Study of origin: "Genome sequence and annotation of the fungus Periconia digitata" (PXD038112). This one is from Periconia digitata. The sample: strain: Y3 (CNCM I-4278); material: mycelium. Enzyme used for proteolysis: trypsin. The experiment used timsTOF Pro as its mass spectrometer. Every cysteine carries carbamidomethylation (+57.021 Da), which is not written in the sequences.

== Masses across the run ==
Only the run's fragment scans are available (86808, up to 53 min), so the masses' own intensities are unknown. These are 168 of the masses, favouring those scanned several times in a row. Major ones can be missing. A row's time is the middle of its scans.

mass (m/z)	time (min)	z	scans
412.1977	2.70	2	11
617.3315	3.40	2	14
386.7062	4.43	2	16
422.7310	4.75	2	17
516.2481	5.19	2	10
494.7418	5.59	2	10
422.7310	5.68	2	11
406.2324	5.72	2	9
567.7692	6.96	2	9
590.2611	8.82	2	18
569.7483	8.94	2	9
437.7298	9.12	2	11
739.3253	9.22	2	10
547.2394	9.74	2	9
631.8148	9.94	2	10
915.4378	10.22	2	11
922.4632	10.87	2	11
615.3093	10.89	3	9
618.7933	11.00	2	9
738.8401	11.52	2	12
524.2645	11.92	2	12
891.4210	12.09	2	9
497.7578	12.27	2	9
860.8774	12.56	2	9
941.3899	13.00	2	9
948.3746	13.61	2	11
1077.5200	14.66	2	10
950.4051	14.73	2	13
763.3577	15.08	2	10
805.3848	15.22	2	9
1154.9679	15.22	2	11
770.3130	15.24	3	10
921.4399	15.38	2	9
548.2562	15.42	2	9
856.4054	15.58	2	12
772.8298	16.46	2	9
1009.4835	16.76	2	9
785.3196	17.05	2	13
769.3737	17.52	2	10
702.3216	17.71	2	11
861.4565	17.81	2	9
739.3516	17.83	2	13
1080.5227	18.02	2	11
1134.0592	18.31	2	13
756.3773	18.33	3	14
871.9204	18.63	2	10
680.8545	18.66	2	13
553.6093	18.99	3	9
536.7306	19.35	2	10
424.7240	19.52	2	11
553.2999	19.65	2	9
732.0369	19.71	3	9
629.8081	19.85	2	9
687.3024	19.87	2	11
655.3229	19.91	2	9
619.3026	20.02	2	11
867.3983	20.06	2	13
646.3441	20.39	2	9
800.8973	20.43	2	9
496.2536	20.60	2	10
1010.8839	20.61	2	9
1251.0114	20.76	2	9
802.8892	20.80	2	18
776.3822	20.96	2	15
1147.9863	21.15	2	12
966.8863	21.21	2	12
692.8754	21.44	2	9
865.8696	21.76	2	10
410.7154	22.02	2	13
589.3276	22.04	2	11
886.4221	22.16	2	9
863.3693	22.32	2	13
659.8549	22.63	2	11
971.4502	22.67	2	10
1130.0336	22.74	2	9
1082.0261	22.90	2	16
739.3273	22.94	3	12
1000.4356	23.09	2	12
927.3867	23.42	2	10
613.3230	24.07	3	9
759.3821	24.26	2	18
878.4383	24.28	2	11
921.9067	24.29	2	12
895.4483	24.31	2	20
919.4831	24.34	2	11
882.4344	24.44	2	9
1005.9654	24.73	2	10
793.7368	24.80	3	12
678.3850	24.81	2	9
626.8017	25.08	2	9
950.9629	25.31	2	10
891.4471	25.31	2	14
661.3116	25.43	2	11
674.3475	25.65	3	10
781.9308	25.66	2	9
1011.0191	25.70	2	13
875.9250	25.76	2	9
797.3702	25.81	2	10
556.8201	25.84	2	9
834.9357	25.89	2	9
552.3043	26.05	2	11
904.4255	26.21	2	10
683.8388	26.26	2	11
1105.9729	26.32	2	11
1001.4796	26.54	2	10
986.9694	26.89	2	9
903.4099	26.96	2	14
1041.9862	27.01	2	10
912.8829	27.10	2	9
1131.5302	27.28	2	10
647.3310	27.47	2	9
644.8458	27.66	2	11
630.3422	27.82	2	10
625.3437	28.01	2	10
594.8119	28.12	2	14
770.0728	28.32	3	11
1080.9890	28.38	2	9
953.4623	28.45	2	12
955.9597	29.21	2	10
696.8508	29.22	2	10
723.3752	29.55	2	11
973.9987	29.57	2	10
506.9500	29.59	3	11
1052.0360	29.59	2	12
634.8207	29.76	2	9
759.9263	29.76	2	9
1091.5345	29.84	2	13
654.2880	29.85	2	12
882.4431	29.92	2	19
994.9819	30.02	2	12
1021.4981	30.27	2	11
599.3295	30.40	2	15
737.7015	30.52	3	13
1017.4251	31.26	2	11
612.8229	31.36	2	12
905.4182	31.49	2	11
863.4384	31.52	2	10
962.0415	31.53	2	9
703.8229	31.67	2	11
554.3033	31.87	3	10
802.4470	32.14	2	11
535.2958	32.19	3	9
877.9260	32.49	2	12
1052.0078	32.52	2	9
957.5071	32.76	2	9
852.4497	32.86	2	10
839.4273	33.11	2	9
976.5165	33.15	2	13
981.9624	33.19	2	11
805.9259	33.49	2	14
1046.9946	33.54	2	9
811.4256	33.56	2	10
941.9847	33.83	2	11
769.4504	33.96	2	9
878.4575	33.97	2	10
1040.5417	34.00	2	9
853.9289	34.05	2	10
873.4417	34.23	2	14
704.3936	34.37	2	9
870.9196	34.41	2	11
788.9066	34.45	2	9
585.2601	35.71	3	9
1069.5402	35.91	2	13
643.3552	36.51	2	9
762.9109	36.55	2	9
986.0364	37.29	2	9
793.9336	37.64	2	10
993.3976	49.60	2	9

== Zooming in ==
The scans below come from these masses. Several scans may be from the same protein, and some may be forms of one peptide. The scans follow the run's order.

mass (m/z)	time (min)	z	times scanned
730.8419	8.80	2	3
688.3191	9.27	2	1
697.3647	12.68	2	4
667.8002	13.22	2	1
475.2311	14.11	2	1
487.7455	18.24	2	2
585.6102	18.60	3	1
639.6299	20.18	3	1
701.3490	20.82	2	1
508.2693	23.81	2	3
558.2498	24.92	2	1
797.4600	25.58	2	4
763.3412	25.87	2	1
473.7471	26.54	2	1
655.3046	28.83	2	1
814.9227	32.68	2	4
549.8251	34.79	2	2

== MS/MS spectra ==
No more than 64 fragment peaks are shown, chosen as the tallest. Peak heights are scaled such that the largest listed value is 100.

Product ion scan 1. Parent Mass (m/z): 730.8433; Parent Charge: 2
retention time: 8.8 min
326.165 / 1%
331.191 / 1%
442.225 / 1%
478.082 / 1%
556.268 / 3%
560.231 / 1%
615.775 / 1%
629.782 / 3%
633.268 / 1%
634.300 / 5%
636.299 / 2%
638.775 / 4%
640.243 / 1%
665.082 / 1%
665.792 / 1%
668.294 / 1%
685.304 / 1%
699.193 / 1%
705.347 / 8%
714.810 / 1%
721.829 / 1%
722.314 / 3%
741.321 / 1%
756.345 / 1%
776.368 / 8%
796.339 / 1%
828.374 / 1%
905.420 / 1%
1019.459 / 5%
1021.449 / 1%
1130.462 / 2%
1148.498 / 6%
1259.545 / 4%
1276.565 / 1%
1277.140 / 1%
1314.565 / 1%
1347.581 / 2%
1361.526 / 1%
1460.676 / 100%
Marked peaks:
| m/z | ion |
|---|---|
| 331.191 | y3 |
| 442.225 | b4 |
| 556.268 | b5 |
| 629.782 | y12-H2O++ |
| 634.300 | y6 |
| 638.775 | y12++ |
| 665.792 | y13-NH3++ |
| 668.294 | b6-NH3 |
| 685.304 | b6 |
| 705.347 | y7 |
| 721.829 | prec-H2O++ |
| 722.314 | prec-NH3++ |
| 756.345 | b7 |
| 776.368 | y8 |
| 905.420 | y9 |
| 1019.459 | y10 |
| 1148.498 | y11 |
| 1259.545 | y12-NH3 |
| 1276.565 | y12 |
| 1314.565 | b13 |
| 1347.581 | y13 |
| 1460.676 | prec |
Assignment: IAQENEAASSEPSK
Match confidence: 99%
Source protein: PX domain-containing protein (PDIGIT_LOCUS8924, A0A9W4XLC3)

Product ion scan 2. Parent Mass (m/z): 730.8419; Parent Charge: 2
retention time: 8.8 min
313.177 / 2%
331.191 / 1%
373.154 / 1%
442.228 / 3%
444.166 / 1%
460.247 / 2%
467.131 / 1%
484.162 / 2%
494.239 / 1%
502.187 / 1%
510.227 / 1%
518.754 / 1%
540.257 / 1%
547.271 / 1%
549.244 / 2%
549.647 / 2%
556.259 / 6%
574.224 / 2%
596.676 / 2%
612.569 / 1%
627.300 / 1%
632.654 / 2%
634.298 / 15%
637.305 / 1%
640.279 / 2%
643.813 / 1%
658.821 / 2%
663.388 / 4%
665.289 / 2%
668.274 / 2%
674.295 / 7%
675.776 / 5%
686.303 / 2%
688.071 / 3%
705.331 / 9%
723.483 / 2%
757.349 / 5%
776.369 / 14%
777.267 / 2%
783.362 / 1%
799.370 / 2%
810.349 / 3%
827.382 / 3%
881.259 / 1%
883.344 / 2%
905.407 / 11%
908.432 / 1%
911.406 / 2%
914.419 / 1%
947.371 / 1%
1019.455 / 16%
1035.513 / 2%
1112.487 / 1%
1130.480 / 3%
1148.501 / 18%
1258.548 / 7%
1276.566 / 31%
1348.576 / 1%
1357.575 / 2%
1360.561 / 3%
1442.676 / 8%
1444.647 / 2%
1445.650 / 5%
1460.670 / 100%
Same precursor as scan 1 and at about the same time. The peaks in common include that scan's y3, y6, y7, y8, y9, y10, y11 and y12.
Marked peaks:
| m/z | ion |
|---|---|
| 331.191 | y3 |
| 442.228 | b4 |
| 444.166 | int. ENEA |
| 460.247 | y4 |
| 510.227 | y10++ |
| 547.271 | y5 |
| 556.259 | b5 |
| 634.298 | y6 |
| 665.289 | y13-H2O++ |
| 668.274 | b6-NH3 |
| 674.295 | y13++ |
| 705.331 | y7 |
| 776.369 | y8 |
| 810.349 | b8-NH3 |
| 827.382 | b8 |
| 905.407 | y9 |
| 914.419 | b9 |
| 1019.455 | y10 |
| 1112.487 | b11-H2O |
| 1130.480 | b11 |
| 1148.501 | y11 |
| 1258.548 | y12-H2O |
| 1276.566 | y12 |
| 1460.670 | prec |
Assignment: IAQENEAASSEPSK
Match confidence: 99%
Source protein: PX domain-containing protein (PDIGIT_LOCUS8924, A0A9W4XLC3)

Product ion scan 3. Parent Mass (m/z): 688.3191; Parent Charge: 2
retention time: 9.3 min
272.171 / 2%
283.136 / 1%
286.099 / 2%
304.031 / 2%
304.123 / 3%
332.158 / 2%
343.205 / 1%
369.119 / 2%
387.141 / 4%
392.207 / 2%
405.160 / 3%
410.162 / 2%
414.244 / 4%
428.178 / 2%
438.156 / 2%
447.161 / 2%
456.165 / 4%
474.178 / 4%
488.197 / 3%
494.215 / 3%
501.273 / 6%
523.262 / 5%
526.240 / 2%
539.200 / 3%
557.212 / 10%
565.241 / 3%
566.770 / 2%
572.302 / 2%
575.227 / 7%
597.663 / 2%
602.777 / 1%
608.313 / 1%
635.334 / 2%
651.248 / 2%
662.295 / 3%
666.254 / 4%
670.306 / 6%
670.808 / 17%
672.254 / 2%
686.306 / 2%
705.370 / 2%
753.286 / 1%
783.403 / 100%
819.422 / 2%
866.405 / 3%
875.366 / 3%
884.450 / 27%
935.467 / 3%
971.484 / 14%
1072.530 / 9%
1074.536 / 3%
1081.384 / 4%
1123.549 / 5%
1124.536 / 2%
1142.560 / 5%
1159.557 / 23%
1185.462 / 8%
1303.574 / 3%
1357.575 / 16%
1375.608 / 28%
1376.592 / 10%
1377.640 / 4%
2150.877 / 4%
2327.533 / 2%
Marked peaks:
| m/z | ion |
|---|---|
| 272.171 | y2 |
| 283.136 | int. PNA |
| 286.099 | b3-H2O |
| 343.205 | y3 |
| 392.207 | y8++ |
| 405.160 | b4 |
| 414.244 | y4 |
| 474.178 | b5-H2O |
| 501.273 | y5 |
| 572.302 | y6 |
| 575.227 | b6-H2O |
| 783.403 | y8 |
| 875.366 | b9 |
| 884.450 | y9 |
| 971.484 | y10 |
| 1072.530 | y11 |
| 1159.557 | y12 |
Assignment: SESTSTPNASAAPR
Match confidence: 99%
Source protein: PX domain-containing protein (PDIGIT_LOCUS8924, A0A9W4XLC3)

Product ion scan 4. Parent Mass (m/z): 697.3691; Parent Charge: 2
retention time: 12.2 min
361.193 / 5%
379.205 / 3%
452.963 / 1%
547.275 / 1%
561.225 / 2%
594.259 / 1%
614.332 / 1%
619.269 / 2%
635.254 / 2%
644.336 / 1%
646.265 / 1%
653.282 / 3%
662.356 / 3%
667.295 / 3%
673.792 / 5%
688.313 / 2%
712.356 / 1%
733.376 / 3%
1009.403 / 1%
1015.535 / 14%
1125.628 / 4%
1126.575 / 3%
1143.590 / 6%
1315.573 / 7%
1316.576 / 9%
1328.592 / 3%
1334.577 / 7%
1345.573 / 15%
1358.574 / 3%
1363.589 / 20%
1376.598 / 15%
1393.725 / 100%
Marked peaks:
| m/z | ion |
|---|---|
| 361.193 | b3-H2O |
| 379.205 | b3 |
| 662.356 | b6 |
| 1015.535 | y10 |
| 1126.575 | y11-NH3 |
| 1143.590 | y11 |
Assignment: HIQPSVSVEQAAK
Match confidence: 75%
Also possible: another sequence or form - 25%
Source protein: PX domain-containing protein (PDIGIT_LOCUS8924, A0A9W4XLC3), if the peptide is right

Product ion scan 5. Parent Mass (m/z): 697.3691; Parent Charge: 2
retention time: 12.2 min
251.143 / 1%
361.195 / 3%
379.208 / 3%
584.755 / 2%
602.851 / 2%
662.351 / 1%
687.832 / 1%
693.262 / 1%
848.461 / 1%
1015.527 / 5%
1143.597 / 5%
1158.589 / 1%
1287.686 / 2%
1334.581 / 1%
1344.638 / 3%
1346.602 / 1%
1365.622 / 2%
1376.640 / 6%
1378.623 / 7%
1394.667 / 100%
Marked peaks:
| m/z | ion |
|---|---|
| 361.195 | b3-H2O |
| 379.208 | b3 |
| 848.461 | b8 |
| 1143.597 | y11 |
| 1158.589 | b11-H2O |
Assignment: HIQPSVSVEQAAK
Match confidence: 90%
Source protein: PX domain-containing protein (PDIGIT_LOCUS8924, A0A9W4XLC3)

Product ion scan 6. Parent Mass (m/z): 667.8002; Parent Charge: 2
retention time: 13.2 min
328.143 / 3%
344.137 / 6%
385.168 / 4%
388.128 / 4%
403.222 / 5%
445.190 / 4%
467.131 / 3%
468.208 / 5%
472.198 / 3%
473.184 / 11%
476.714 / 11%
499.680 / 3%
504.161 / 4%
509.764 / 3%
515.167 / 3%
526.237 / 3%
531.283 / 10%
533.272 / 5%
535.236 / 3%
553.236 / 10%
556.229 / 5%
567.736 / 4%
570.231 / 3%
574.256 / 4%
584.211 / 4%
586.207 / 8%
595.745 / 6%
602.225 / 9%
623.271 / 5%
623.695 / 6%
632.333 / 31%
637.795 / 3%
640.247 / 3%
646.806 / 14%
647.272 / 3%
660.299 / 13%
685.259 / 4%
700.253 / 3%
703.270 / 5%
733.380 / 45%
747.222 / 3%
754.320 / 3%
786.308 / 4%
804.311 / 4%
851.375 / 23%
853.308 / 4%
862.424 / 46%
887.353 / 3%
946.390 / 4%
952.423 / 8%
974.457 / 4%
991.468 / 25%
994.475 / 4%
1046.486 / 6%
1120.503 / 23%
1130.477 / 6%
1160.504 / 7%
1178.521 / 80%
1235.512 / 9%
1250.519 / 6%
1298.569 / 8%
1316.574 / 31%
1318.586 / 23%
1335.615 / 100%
Marked peaks:
| m/z | ion |
|---|---|
| 344.137 | b3 |
| 403.222 | y3 |
| 445.190 | a4 |
| 473.184 | b4 |
| 531.283 | y4 |
| 584.211 | b5-H2O |
| 602.225 | b5 |
| 632.333 | y5 |
| 685.259 | b6-H2O |
| 703.270 | b6 |
| 733.380 | y6 |
| 786.308 | b7-H2O |
| 804.311 | b7 |
| 862.424 | y7 |
| 991.468 | y8 |
| 1120.503 | y9 |
| 1160.504 | b10 |
| 1235.512 | y10 |
Assignment: VDEEETTQLDR
Match confidence: 99%
Source protein: Uncharacterized protein (PDIGIT_LOCUS12934, A0A9W4XT77)
Apparently also in the isolation window: GTPETPQCGFSR, 2+, precursor 668.79. Ions: b4 385.168, y6 754.320, y7 851.375, y8 952.423, y10 1178.521

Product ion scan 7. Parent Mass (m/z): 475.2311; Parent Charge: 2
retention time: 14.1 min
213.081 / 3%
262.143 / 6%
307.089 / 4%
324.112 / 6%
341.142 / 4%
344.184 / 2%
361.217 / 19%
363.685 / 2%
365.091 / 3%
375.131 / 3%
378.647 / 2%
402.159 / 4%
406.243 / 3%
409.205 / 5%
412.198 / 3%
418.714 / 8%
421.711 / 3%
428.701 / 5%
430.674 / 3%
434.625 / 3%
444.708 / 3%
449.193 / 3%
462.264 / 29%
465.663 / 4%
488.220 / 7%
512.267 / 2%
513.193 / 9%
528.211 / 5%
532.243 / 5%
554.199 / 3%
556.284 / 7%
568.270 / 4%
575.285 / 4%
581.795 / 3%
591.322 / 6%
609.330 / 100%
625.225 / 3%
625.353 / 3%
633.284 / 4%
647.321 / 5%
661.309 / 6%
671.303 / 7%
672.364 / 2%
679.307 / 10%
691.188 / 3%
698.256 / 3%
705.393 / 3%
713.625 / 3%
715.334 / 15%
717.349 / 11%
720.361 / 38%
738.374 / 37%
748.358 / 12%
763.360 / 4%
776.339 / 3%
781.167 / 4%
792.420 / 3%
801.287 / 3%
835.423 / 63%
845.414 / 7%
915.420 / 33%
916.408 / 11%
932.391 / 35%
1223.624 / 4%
Marked peaks:
| m/z | ion |
|---|---|
| 324.112 | b3-NH3 |
| 341.142 | b3 |
| 361.217 | y3 |
| 409.205 | y7-H2O++ |
| 462.264 | y4 |
| 591.322 | y5-H2O |
| 609.330 | y5 |
| 671.303 | b6-NH3 |
| 720.361 | y6-H2O |
| 738.374 | y6 |
| 835.423 | y7 |
Assignment: NPEFTVSR
Match confidence: 90%
Source protein: PX domain-containing protein (PDIGIT_LOCUS8924, A0A9W4XLC3)

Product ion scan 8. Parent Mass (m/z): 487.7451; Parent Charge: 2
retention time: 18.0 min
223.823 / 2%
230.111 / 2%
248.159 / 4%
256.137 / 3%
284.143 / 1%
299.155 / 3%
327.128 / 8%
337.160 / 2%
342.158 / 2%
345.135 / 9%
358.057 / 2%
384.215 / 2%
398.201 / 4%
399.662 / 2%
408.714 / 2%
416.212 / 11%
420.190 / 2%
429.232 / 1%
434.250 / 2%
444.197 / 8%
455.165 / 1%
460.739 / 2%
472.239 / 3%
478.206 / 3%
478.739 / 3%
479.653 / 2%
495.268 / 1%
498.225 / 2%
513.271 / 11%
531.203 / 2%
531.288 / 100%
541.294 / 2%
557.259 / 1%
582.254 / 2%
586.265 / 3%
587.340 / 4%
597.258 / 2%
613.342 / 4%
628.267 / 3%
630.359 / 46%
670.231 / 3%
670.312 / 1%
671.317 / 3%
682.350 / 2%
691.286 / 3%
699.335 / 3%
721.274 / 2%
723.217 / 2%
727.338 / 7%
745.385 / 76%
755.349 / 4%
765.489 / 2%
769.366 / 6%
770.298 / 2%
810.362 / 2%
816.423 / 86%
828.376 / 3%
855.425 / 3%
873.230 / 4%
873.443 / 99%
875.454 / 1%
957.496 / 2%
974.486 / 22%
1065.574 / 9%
Marked peaks:
| m/z | ion |
|---|---|
| 230.111 | b3 |
| 248.159 | y2 |
| 327.128 | b4-H2O |
| 345.135 | b4 |
| 408.714 | y7++ |
| 478.739 | prec-H2O++ |
| 531.288 | y4 |
| 630.359 | y5 |
| 727.338 | b7 |
| 745.385 | y6 |
| 810.362 | b8-H2O |
| 816.423 | y7 |
| 828.376 | b8 |
| 855.425 | y8-H2O |
| 873.443 | y8 |
| 974.486 | prec |
Assignment: TGADVPWTK
Match confidence: 99%
Source protein: Acetyl-coenzyme A synthetase (PDIGIT_LOCUS1017, A0A9W4XPM5)

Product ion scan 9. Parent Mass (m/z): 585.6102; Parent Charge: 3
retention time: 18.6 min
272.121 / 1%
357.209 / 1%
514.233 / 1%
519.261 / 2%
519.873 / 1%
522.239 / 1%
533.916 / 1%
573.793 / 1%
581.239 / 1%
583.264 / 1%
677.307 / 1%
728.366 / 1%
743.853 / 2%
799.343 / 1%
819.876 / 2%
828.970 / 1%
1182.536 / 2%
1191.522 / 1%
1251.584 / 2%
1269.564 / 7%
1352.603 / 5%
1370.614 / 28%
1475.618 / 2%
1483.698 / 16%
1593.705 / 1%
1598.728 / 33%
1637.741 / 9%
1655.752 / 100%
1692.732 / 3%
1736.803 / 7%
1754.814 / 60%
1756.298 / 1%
Marked peaks:
| m/z | ion |
|---|---|
| 272.121 | b3 |
| 514.233 | b10++ |
| 583.264 | y10-NH3++ |
| 677.307 | y12-NH3++ |
| 728.366 | y6 |
| 819.876 | y15-NH3++ |
| 1182.536 | y10 |
| 1269.564 | y11 |
| 1352.603 | y12-H2O |
| 1370.614 | y12 |
| 1483.698 | y13 |
| 1598.728 | y14 |
| 1637.741 | y15-H2O |
| 1655.752 | y15 |
| 1754.814 | prec |
Assignment: VGDLTSSHTEYSVMTK
Match confidence: 90%
Source protein: PX domain-containing protein (PDIGIT_LOCUS8924, A0A9W4XLC3)

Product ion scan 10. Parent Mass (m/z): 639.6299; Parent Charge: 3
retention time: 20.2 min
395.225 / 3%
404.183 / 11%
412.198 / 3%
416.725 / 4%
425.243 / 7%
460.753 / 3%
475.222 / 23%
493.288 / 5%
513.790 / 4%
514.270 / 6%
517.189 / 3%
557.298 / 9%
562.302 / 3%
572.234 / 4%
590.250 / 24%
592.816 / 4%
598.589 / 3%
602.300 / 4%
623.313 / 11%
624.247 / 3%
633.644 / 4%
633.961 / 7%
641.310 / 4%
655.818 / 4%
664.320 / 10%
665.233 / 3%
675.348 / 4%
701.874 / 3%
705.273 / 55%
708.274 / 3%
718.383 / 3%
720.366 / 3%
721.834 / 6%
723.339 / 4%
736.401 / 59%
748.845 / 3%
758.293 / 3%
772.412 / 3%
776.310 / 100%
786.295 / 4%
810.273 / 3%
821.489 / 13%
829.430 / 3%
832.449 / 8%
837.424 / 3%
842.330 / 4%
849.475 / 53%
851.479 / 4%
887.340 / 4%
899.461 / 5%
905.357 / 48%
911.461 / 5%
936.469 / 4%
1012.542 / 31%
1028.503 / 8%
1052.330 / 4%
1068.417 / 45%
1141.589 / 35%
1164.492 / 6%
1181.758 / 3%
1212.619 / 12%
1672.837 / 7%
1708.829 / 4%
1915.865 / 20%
Marked peaks:
| m/z | ion |
|---|---|
| 404.183 | y4 |
| 416.725 | b8-NH3++ |
| 425.243 | b8++ |
| 475.222 | y5 |
| 572.234 | y6-H2O |
| 590.250 | y6 |
| 623.313 | b6 |
| 633.961 | prec-NH3+++ |
| 655.818 | b12-NH3++ |
| 664.320 | b12++ |
| 705.273 | y7 |
| 718.383 | b7-H2O |
| 721.834 | b13++ |
| 723.339 | y14-NH3++ |
| 736.401 | b7 |
| 748.845 | b14-NH3++ |
| 758.293 | y8-H2O |
| 776.310 | y8 |
| 821.489 | a8 |
| 832.449 | b8-NH3 |
| 849.475 | b8 |
| 887.340 | y9-H2O |
| 905.357 | y9 |
| 1012.542 | b9 |
| 1068.417 | y10 |
| 1141.589 | b10 |
| 1164.492 | y11-NH3 |
| 1212.619 | b11 |
Assignment: NPDKPAIIYEADDAGDGR
Match confidence: 99%
Source protein: Acetyl-coenzyme A synthetase (PDIGIT_LOCUS1017, A0A9W4XPM5)

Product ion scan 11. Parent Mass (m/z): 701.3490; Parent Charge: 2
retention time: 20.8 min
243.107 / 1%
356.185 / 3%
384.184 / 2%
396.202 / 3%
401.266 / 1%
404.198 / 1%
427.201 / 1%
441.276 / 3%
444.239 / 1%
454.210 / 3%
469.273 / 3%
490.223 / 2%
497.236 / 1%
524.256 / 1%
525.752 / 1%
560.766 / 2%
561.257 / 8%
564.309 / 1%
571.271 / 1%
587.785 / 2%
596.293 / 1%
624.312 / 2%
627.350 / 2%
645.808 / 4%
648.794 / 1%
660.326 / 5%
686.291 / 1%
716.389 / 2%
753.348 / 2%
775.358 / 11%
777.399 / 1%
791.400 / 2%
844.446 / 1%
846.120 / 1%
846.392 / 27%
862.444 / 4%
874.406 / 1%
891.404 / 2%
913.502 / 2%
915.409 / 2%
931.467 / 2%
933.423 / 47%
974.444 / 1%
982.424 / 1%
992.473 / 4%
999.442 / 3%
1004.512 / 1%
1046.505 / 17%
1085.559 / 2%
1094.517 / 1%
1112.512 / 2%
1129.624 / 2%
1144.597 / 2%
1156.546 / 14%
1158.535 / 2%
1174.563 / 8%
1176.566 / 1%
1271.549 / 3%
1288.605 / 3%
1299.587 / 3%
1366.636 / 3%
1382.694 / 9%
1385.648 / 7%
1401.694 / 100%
Marked peaks:
| m/z | ion |
|---|---|
| 243.107 | int. NQ |
| 441.276 | a4 |
| 469.273 | b4 |
| 490.223 | y4 |
| 561.257 | y5 |
| 587.785 | y11++ |
| 660.326 | y6 |
| 775.358 | y7 |
| 846.392 | y8 |
| 915.409 | y9-H2O |
| 933.423 | y9 |
| 1046.505 | y10 |
| 1156.546 | y11-H2O |
| 1174.563 | y11 |
| 1288.605 | y12 |
| 1401.694 | prec |
Assignment: LNQLSADVADAER
Match confidence: 99%
Source protein: PX domain-containing protein (PDIGIT_LOCUS8924, A0A9W4XLC3)

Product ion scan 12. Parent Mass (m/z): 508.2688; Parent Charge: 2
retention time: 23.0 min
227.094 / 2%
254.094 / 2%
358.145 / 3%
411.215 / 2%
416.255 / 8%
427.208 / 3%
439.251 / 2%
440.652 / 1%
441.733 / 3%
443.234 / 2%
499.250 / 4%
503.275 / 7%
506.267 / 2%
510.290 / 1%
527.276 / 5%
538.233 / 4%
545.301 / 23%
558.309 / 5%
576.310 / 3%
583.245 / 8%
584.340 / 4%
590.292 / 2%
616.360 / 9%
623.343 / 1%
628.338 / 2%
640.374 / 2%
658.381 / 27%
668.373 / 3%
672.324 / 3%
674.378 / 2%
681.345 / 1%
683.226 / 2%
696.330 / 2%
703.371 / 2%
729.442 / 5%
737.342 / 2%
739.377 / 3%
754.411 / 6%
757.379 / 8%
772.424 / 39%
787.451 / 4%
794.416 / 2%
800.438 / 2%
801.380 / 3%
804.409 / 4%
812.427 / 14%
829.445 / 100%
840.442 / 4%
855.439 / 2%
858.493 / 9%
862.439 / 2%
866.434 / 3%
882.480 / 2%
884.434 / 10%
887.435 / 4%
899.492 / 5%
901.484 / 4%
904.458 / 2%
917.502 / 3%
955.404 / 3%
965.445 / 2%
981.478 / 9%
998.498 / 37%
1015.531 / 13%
Marked peaks:
| m/z | ion |
|---|---|
| 358.145 | b3 |
| 416.255 | y3 |
| 499.250 | prec-H2O++ |
| 545.301 | y4 |
| 583.245 | b5-NH3 |
| 640.374 | y5-H2O |
| 658.381 | y5 |
| 696.330 | b6-NH3 |
| 754.411 | y6-H2O |
| 772.424 | y6 |
| 812.427 | y7-NH3 |
| 829.445 | y7 |
Assignment: WGNLELQR
Match confidence: 99%
Source protein: Uncharacterized protein (PDIGIT_LOCUS12934, A0A9W4XT77)

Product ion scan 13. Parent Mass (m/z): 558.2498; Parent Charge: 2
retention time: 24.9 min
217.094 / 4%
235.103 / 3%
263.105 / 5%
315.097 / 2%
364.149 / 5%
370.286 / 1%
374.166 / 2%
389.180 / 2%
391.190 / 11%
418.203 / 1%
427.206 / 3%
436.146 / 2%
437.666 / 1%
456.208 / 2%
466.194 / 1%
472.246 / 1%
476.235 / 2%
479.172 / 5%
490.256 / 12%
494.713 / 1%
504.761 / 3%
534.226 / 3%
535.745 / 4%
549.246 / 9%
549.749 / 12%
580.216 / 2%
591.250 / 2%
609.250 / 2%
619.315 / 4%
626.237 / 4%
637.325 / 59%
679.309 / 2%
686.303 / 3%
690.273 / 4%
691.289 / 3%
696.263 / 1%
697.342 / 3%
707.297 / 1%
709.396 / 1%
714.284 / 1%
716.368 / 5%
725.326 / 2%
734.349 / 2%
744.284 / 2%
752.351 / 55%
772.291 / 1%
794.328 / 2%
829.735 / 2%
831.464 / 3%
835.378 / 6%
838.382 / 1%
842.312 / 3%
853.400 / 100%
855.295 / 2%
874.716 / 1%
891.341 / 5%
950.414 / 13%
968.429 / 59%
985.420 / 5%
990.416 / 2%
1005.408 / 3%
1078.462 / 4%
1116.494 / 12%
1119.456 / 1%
Marked peaks:
| m/z | ion |
|---|---|
| 235.103 | a2 |
| 263.105 | b2 |
| 364.149 | b3 |
| 374.166 | y3-NH3 |
| 391.190 | y3 |
| 418.203 | y7-H2O++ |
| 427.206 | y7++ |
| 472.246 | y4-H2O |
| 479.172 | b4 |
| 490.256 | y4 |
| 549.246 | prec-H2O++ |
| 549.749 | prec-NH3++ |
| 619.315 | y5-H2O |
| 626.237 | b5 |
| 637.325 | y5 |
| 707.297 | b6-H2O |
| 725.326 | b6 |
| 734.349 | y6-H2O |
| 752.351 | y6 |
| 835.378 | y7-H2O |
| 853.400 | y7 |
| 950.414 | y8-H2O |
| 968.429 | y8 |
Assignment: FDTDFVESR
Match confidence: 99%
Source protein: PX domain-containing protein (PDIGIT_LOCUS8924, A0A9W4XLC3)

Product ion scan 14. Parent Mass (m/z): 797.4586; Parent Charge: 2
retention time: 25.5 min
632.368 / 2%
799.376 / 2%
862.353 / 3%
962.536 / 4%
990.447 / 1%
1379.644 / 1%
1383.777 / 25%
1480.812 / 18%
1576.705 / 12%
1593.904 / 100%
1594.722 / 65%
Marked peaks:
| m/z | ion |
|---|---|
| 632.368 | b6 |
| 962.536 | y9 |
| 1383.777 | y13 |
| 1480.812 | y14 |
| 1593.904 | prec |
Assignment: IPPPVQPPTAPVPQR
Match confidence: 60%
Also possible: another sequence or form - 40%
Source protein: PX domain-containing protein (PDIGIT_LOCUS8924, A0A9W4XLC3), if the peptide is right

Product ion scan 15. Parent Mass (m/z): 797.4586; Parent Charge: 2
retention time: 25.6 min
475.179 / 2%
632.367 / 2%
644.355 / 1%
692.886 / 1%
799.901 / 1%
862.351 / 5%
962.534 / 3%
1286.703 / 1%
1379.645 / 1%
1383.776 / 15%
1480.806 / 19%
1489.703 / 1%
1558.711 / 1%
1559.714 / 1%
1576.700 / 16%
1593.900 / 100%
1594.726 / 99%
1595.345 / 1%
Marked peaks:
| m/z | ion |
|---|---|
| 632.367 | b6 |
| 962.534 | y9 |
| 1286.703 | y12 |
| 1480.806 | y14 |
Assignment: IPPPVQPPTAPVPQR
Match confidence: 90%
Source protein: PX domain-containing protein (PDIGIT_LOCUS8924, A0A9W4XLC3)

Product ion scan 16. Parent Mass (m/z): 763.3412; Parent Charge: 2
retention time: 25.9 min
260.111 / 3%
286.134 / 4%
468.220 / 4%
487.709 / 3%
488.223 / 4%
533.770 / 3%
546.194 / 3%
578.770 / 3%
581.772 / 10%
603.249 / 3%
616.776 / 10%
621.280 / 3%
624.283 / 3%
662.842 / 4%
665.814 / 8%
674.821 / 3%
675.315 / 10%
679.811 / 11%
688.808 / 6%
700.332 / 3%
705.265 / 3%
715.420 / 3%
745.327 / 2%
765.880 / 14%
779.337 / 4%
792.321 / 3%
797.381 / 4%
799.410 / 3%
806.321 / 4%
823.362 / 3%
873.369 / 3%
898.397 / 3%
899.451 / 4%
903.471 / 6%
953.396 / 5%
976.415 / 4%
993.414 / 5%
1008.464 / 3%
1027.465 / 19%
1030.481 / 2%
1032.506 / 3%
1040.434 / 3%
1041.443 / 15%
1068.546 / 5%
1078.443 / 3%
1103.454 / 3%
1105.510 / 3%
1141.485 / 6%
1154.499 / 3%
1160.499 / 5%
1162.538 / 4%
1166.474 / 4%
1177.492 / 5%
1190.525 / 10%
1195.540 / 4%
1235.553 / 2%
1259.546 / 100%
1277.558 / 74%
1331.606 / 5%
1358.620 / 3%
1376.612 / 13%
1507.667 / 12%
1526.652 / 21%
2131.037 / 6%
Relative to scan 9, this peptide measures about 229.14 Da lighter. Shifted by that mass: scan 9's y10 to 953.396 (y8 here), y11 to 1040.434 (y9 here), y12 to 1141.485 (y10 here).
Marked peaks:
| m/z | ion |
|---|---|
| 679.811 | b13-H2O++ |
| 688.808 | b13++ |
| 797.381 | b8 |
| 953.396 | y8 |
| 1027.465 | b10 |
| 1040.434 | y9 |
| 1141.485 | y10 |
| 1162.538 | a11 |
| 1190.525 | b11 |
| 1259.546 | b12-H2O |
| 1277.558 | b12 |
| 1358.620 | b13-H2O |
| 1376.612 | b13 |
Assignment: VGDLTSSHTEYSVM
Match confidence: 99%
Source protein: PX domain-containing protein (PDIGIT_LOCUS8924, A0A9W4XLC3)

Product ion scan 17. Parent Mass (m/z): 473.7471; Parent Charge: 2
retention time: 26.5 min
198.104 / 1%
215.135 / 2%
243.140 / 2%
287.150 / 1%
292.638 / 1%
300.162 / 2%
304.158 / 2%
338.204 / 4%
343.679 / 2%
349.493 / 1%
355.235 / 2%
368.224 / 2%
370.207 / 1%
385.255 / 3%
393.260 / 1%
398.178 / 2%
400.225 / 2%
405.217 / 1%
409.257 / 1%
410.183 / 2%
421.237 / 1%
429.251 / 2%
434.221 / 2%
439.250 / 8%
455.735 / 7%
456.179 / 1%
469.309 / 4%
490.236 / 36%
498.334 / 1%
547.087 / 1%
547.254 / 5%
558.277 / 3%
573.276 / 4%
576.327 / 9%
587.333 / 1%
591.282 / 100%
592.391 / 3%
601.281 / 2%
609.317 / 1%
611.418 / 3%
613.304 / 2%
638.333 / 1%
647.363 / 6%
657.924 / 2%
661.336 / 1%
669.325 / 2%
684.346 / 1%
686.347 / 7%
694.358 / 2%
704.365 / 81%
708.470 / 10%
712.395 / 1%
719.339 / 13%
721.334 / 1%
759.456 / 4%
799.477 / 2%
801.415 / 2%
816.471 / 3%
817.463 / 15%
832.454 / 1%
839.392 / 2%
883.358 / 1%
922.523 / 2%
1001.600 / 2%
Marked peaks:
| m/z | ion |
|---|---|
| 215.135 | a2 |
| 304.158 | y2 |
| 338.204 | b3-H2O |
| 343.679 | y5-H2O++ |
| 400.225 | y6-H2O++ |
| 439.250 | b4-H2O |
| 490.236 | y3 |
| 573.276 | y4-H2O |
| 591.282 | y4 |
| 704.365 | y5 |
Assignment: ELLTWER
Match confidence: 95%
Source protein: Acetyl-coenzyme A synthetase (PDIGIT_LOCUS1017, A0A9W4XPM5)

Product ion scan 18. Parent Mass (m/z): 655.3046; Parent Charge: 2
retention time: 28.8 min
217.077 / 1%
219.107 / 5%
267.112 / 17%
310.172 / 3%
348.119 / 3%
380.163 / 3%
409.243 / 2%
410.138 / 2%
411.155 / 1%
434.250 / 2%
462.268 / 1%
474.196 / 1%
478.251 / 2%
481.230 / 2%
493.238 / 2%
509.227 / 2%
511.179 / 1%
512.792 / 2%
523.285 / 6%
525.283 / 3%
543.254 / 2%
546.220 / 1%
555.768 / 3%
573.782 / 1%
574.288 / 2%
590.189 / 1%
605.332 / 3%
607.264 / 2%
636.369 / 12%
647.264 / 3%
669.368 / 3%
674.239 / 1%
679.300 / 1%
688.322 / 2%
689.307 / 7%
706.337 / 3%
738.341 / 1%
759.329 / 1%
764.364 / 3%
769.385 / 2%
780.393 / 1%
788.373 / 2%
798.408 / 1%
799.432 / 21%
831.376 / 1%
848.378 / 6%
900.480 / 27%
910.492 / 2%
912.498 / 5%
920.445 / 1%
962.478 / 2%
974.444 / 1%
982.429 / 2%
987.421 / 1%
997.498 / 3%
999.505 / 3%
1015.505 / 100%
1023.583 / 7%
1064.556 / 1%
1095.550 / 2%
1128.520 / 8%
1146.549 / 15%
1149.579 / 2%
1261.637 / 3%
Marked peaks:
| m/z | ion |
|---|---|
| 267.112 | a2 |
| 310.172 | y2 |
| 348.119 | int. MDT |
| 409.243 | y3 |
| 410.138 | b3 |
| 511.179 | b4 |
| 523.285 | y4 |
| 573.782 | y9++ |
| 636.369 | y5 |
| 674.239 | b5 |
| 799.432 | y6 |
| 900.480 | y7 |
| 982.429 | b8-H2O |
| 997.498 | y8-H2O |
| 1015.505 | y8 |
| 1146.549 | y9 |
Assignment: YMDTYLNVYK
Match confidence: 99%
Source protein: Acetyl-coenzyme A synthetase (PDIGIT_LOCUS1017, A0A9W4XPM5)

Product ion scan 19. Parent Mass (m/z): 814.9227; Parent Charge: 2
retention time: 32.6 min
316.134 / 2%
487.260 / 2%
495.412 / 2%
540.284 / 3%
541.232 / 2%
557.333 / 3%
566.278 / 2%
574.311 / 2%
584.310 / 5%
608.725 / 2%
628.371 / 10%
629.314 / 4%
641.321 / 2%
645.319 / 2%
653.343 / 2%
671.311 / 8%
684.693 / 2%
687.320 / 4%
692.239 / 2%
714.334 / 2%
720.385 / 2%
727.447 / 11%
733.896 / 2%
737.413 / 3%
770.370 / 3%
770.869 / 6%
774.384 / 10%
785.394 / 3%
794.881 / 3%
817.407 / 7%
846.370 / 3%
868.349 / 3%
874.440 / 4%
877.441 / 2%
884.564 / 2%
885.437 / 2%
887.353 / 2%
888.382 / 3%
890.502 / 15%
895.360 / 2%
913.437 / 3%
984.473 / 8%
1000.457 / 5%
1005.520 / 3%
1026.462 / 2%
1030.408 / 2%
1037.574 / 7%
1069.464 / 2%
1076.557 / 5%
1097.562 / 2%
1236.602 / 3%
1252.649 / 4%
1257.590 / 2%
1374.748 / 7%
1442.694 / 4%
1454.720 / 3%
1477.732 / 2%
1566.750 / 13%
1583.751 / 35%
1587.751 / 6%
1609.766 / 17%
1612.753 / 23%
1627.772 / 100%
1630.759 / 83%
Marked peaks:
| m/z | ion |
|---|---|
| 557.333 | y5 |
| 574.311 | y10-H2O++ |
| 628.371 | y6 |
| 727.447 | y7 |
| 890.502 | y8 |
| 1037.574 | y9 |
| 1252.649 | y11 |
| 1454.720 | b13 |
Assignment: YNVSQFYVAPTALR
Match confidence: 90%
Source protein: Acetyl-coenzyme A synthetase (PDIGIT_LOCUS1017, A0A9W4XPM5)

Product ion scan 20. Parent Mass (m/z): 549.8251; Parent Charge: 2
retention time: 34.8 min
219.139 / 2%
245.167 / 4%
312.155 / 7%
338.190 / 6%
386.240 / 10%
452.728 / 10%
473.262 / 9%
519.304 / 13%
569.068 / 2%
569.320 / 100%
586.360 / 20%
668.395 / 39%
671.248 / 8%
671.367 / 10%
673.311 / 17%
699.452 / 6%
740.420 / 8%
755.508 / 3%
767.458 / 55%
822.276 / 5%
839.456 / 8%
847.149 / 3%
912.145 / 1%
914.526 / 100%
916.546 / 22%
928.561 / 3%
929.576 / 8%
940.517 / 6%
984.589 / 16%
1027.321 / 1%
Marked peaks:
| m/z | ion |
|---|---|
| 312.155 | int. VPD |
| 569.320 | y5 |
| 668.395 | y6 |
| 767.458 | y7 |
| 914.526 | y8 |
Assignment: AIFVVPDLPK
Match confidence: 90%
Source protein: Acetyl-coenzyme A synthetase (PDIGIT_LOCUS1017, A0A9W4XPM5)

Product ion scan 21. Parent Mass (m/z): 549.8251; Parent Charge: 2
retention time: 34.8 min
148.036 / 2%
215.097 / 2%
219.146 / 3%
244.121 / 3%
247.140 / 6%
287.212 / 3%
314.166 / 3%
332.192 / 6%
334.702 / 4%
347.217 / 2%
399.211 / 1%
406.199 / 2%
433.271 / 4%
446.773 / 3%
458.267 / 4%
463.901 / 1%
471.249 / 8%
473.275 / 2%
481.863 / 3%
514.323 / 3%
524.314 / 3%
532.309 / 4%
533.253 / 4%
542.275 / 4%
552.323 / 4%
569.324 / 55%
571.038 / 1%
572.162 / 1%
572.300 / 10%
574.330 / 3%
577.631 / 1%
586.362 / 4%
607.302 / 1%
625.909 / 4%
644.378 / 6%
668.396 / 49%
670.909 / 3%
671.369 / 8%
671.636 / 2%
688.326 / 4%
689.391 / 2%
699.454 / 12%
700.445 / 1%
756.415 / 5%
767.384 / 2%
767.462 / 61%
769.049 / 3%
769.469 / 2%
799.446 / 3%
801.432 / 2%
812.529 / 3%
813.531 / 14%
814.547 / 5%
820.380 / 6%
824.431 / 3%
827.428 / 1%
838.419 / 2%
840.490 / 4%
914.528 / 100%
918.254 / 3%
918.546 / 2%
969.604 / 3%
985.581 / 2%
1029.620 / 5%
Same precursor as scan 20 and at about the same time. Recurring here: that scan's y5, y6, y7 and y8.
Marked peaks:
| m/z | ion |
|---|---|
| 332.192 | b3 |
| 334.702 | y6++ |
| 514.323 | y9++ |
| 569.324 | y5 |
| 668.396 | y6 |
| 767.462 | y7 |
| 914.528 | y8 |
Assignment: AIFVVPDLPK
Match confidence: 90%
Source protein: Acetyl-coenzyme A synthetase (PDIGIT_LOCUS1017, A0A9W4XPM5)

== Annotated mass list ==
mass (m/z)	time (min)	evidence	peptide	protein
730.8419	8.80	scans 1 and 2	IAQENEAASSEPSK	PX domain-containing protein (A0A9W4XLC3)
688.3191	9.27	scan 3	SESTSTPNASAAPR	PX domain-containing protein (A0A9W4XLC3)
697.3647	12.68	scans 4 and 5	HIQPSVSVEQAAK	PX domain-containing protein (A0A9W4XLC3)
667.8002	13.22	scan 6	VDEEETTQLDR	Uncharacterized protein (A0A9W4XT77)
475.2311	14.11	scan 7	NPEFTVSR	PX domain-containing protein (A0A9W4XLC3)
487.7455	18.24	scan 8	TGADVPWTK	Acetyl-coenzyme A synthetase (A0A9W4XPM5)
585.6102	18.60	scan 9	VGDLTSSHTEYSVMTK	PX domain-containing protein (A0A9W4XLC3)
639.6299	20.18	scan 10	NPDKPAIIYEADDAGDGR	Acetyl-coenzyme A synthetase (A0A9W4XPM5)
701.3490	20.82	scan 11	LNQLSADVADAER	PX domain-containing protein (A0A9W4XLC3)
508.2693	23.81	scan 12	WGNLELQR	Uncharacterized protein (A0A9W4XT77)
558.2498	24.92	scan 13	FDTDFVESR	PX domain-containing protein (A0A9W4XLC3)
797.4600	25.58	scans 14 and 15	IPPPVQPPTAPVPQR	PX domain-containing protein (A0A9W4XLC3)
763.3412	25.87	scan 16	VGDLTSSHTEYSVM	PX domain-containing protein (A0A9W4XLC3)
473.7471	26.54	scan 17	ELLTWER	Acetyl-coenzyme A synthetase (A0A9W4XPM5)
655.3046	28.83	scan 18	YMDTYLNVYK	Acetyl-coenzyme A synthetase (A0A9W4XPM5)
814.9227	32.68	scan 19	YNVSQFYVAPTALR	Acetyl-coenzyme A synthetase (A0A9W4XPM5)
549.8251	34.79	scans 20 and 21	AIFVVPDLPK	Acetyl-coenzyme A synthetase (A0A9W4XPM5)

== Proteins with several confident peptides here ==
- Scans 1, 2, 3, 5, 7, 9, 11, 13, 15 and 16: 9 peptides of PX domain-containing protein (PDIGIT_LOCUS8924, A0A9W4XLC3). These scans cover residues 69-96, 185-212, 225-240, 248-255, 288-296 and 506-518 of its 629 residues. Scans 4 and 14 may belong here too.
- Scans 6 and 12: 2 peptides of Uncharacterized protein (PDIGIT_LOCUS12934, A0A9W4XT77). These scans cover residues 204-214 and 237-244 of its 253 residues.
- Scans 8, 10, 17, 18, 19, 20 and 21: 6 peptides of Acetyl-coenzyme A synthetase (PDIGIT_LOCUS1017, A0A9W4XPM5). These scans cover residues 66-72, 109-126, 241-249, 367-380, 503-512 and 614-623 of its 680 residues.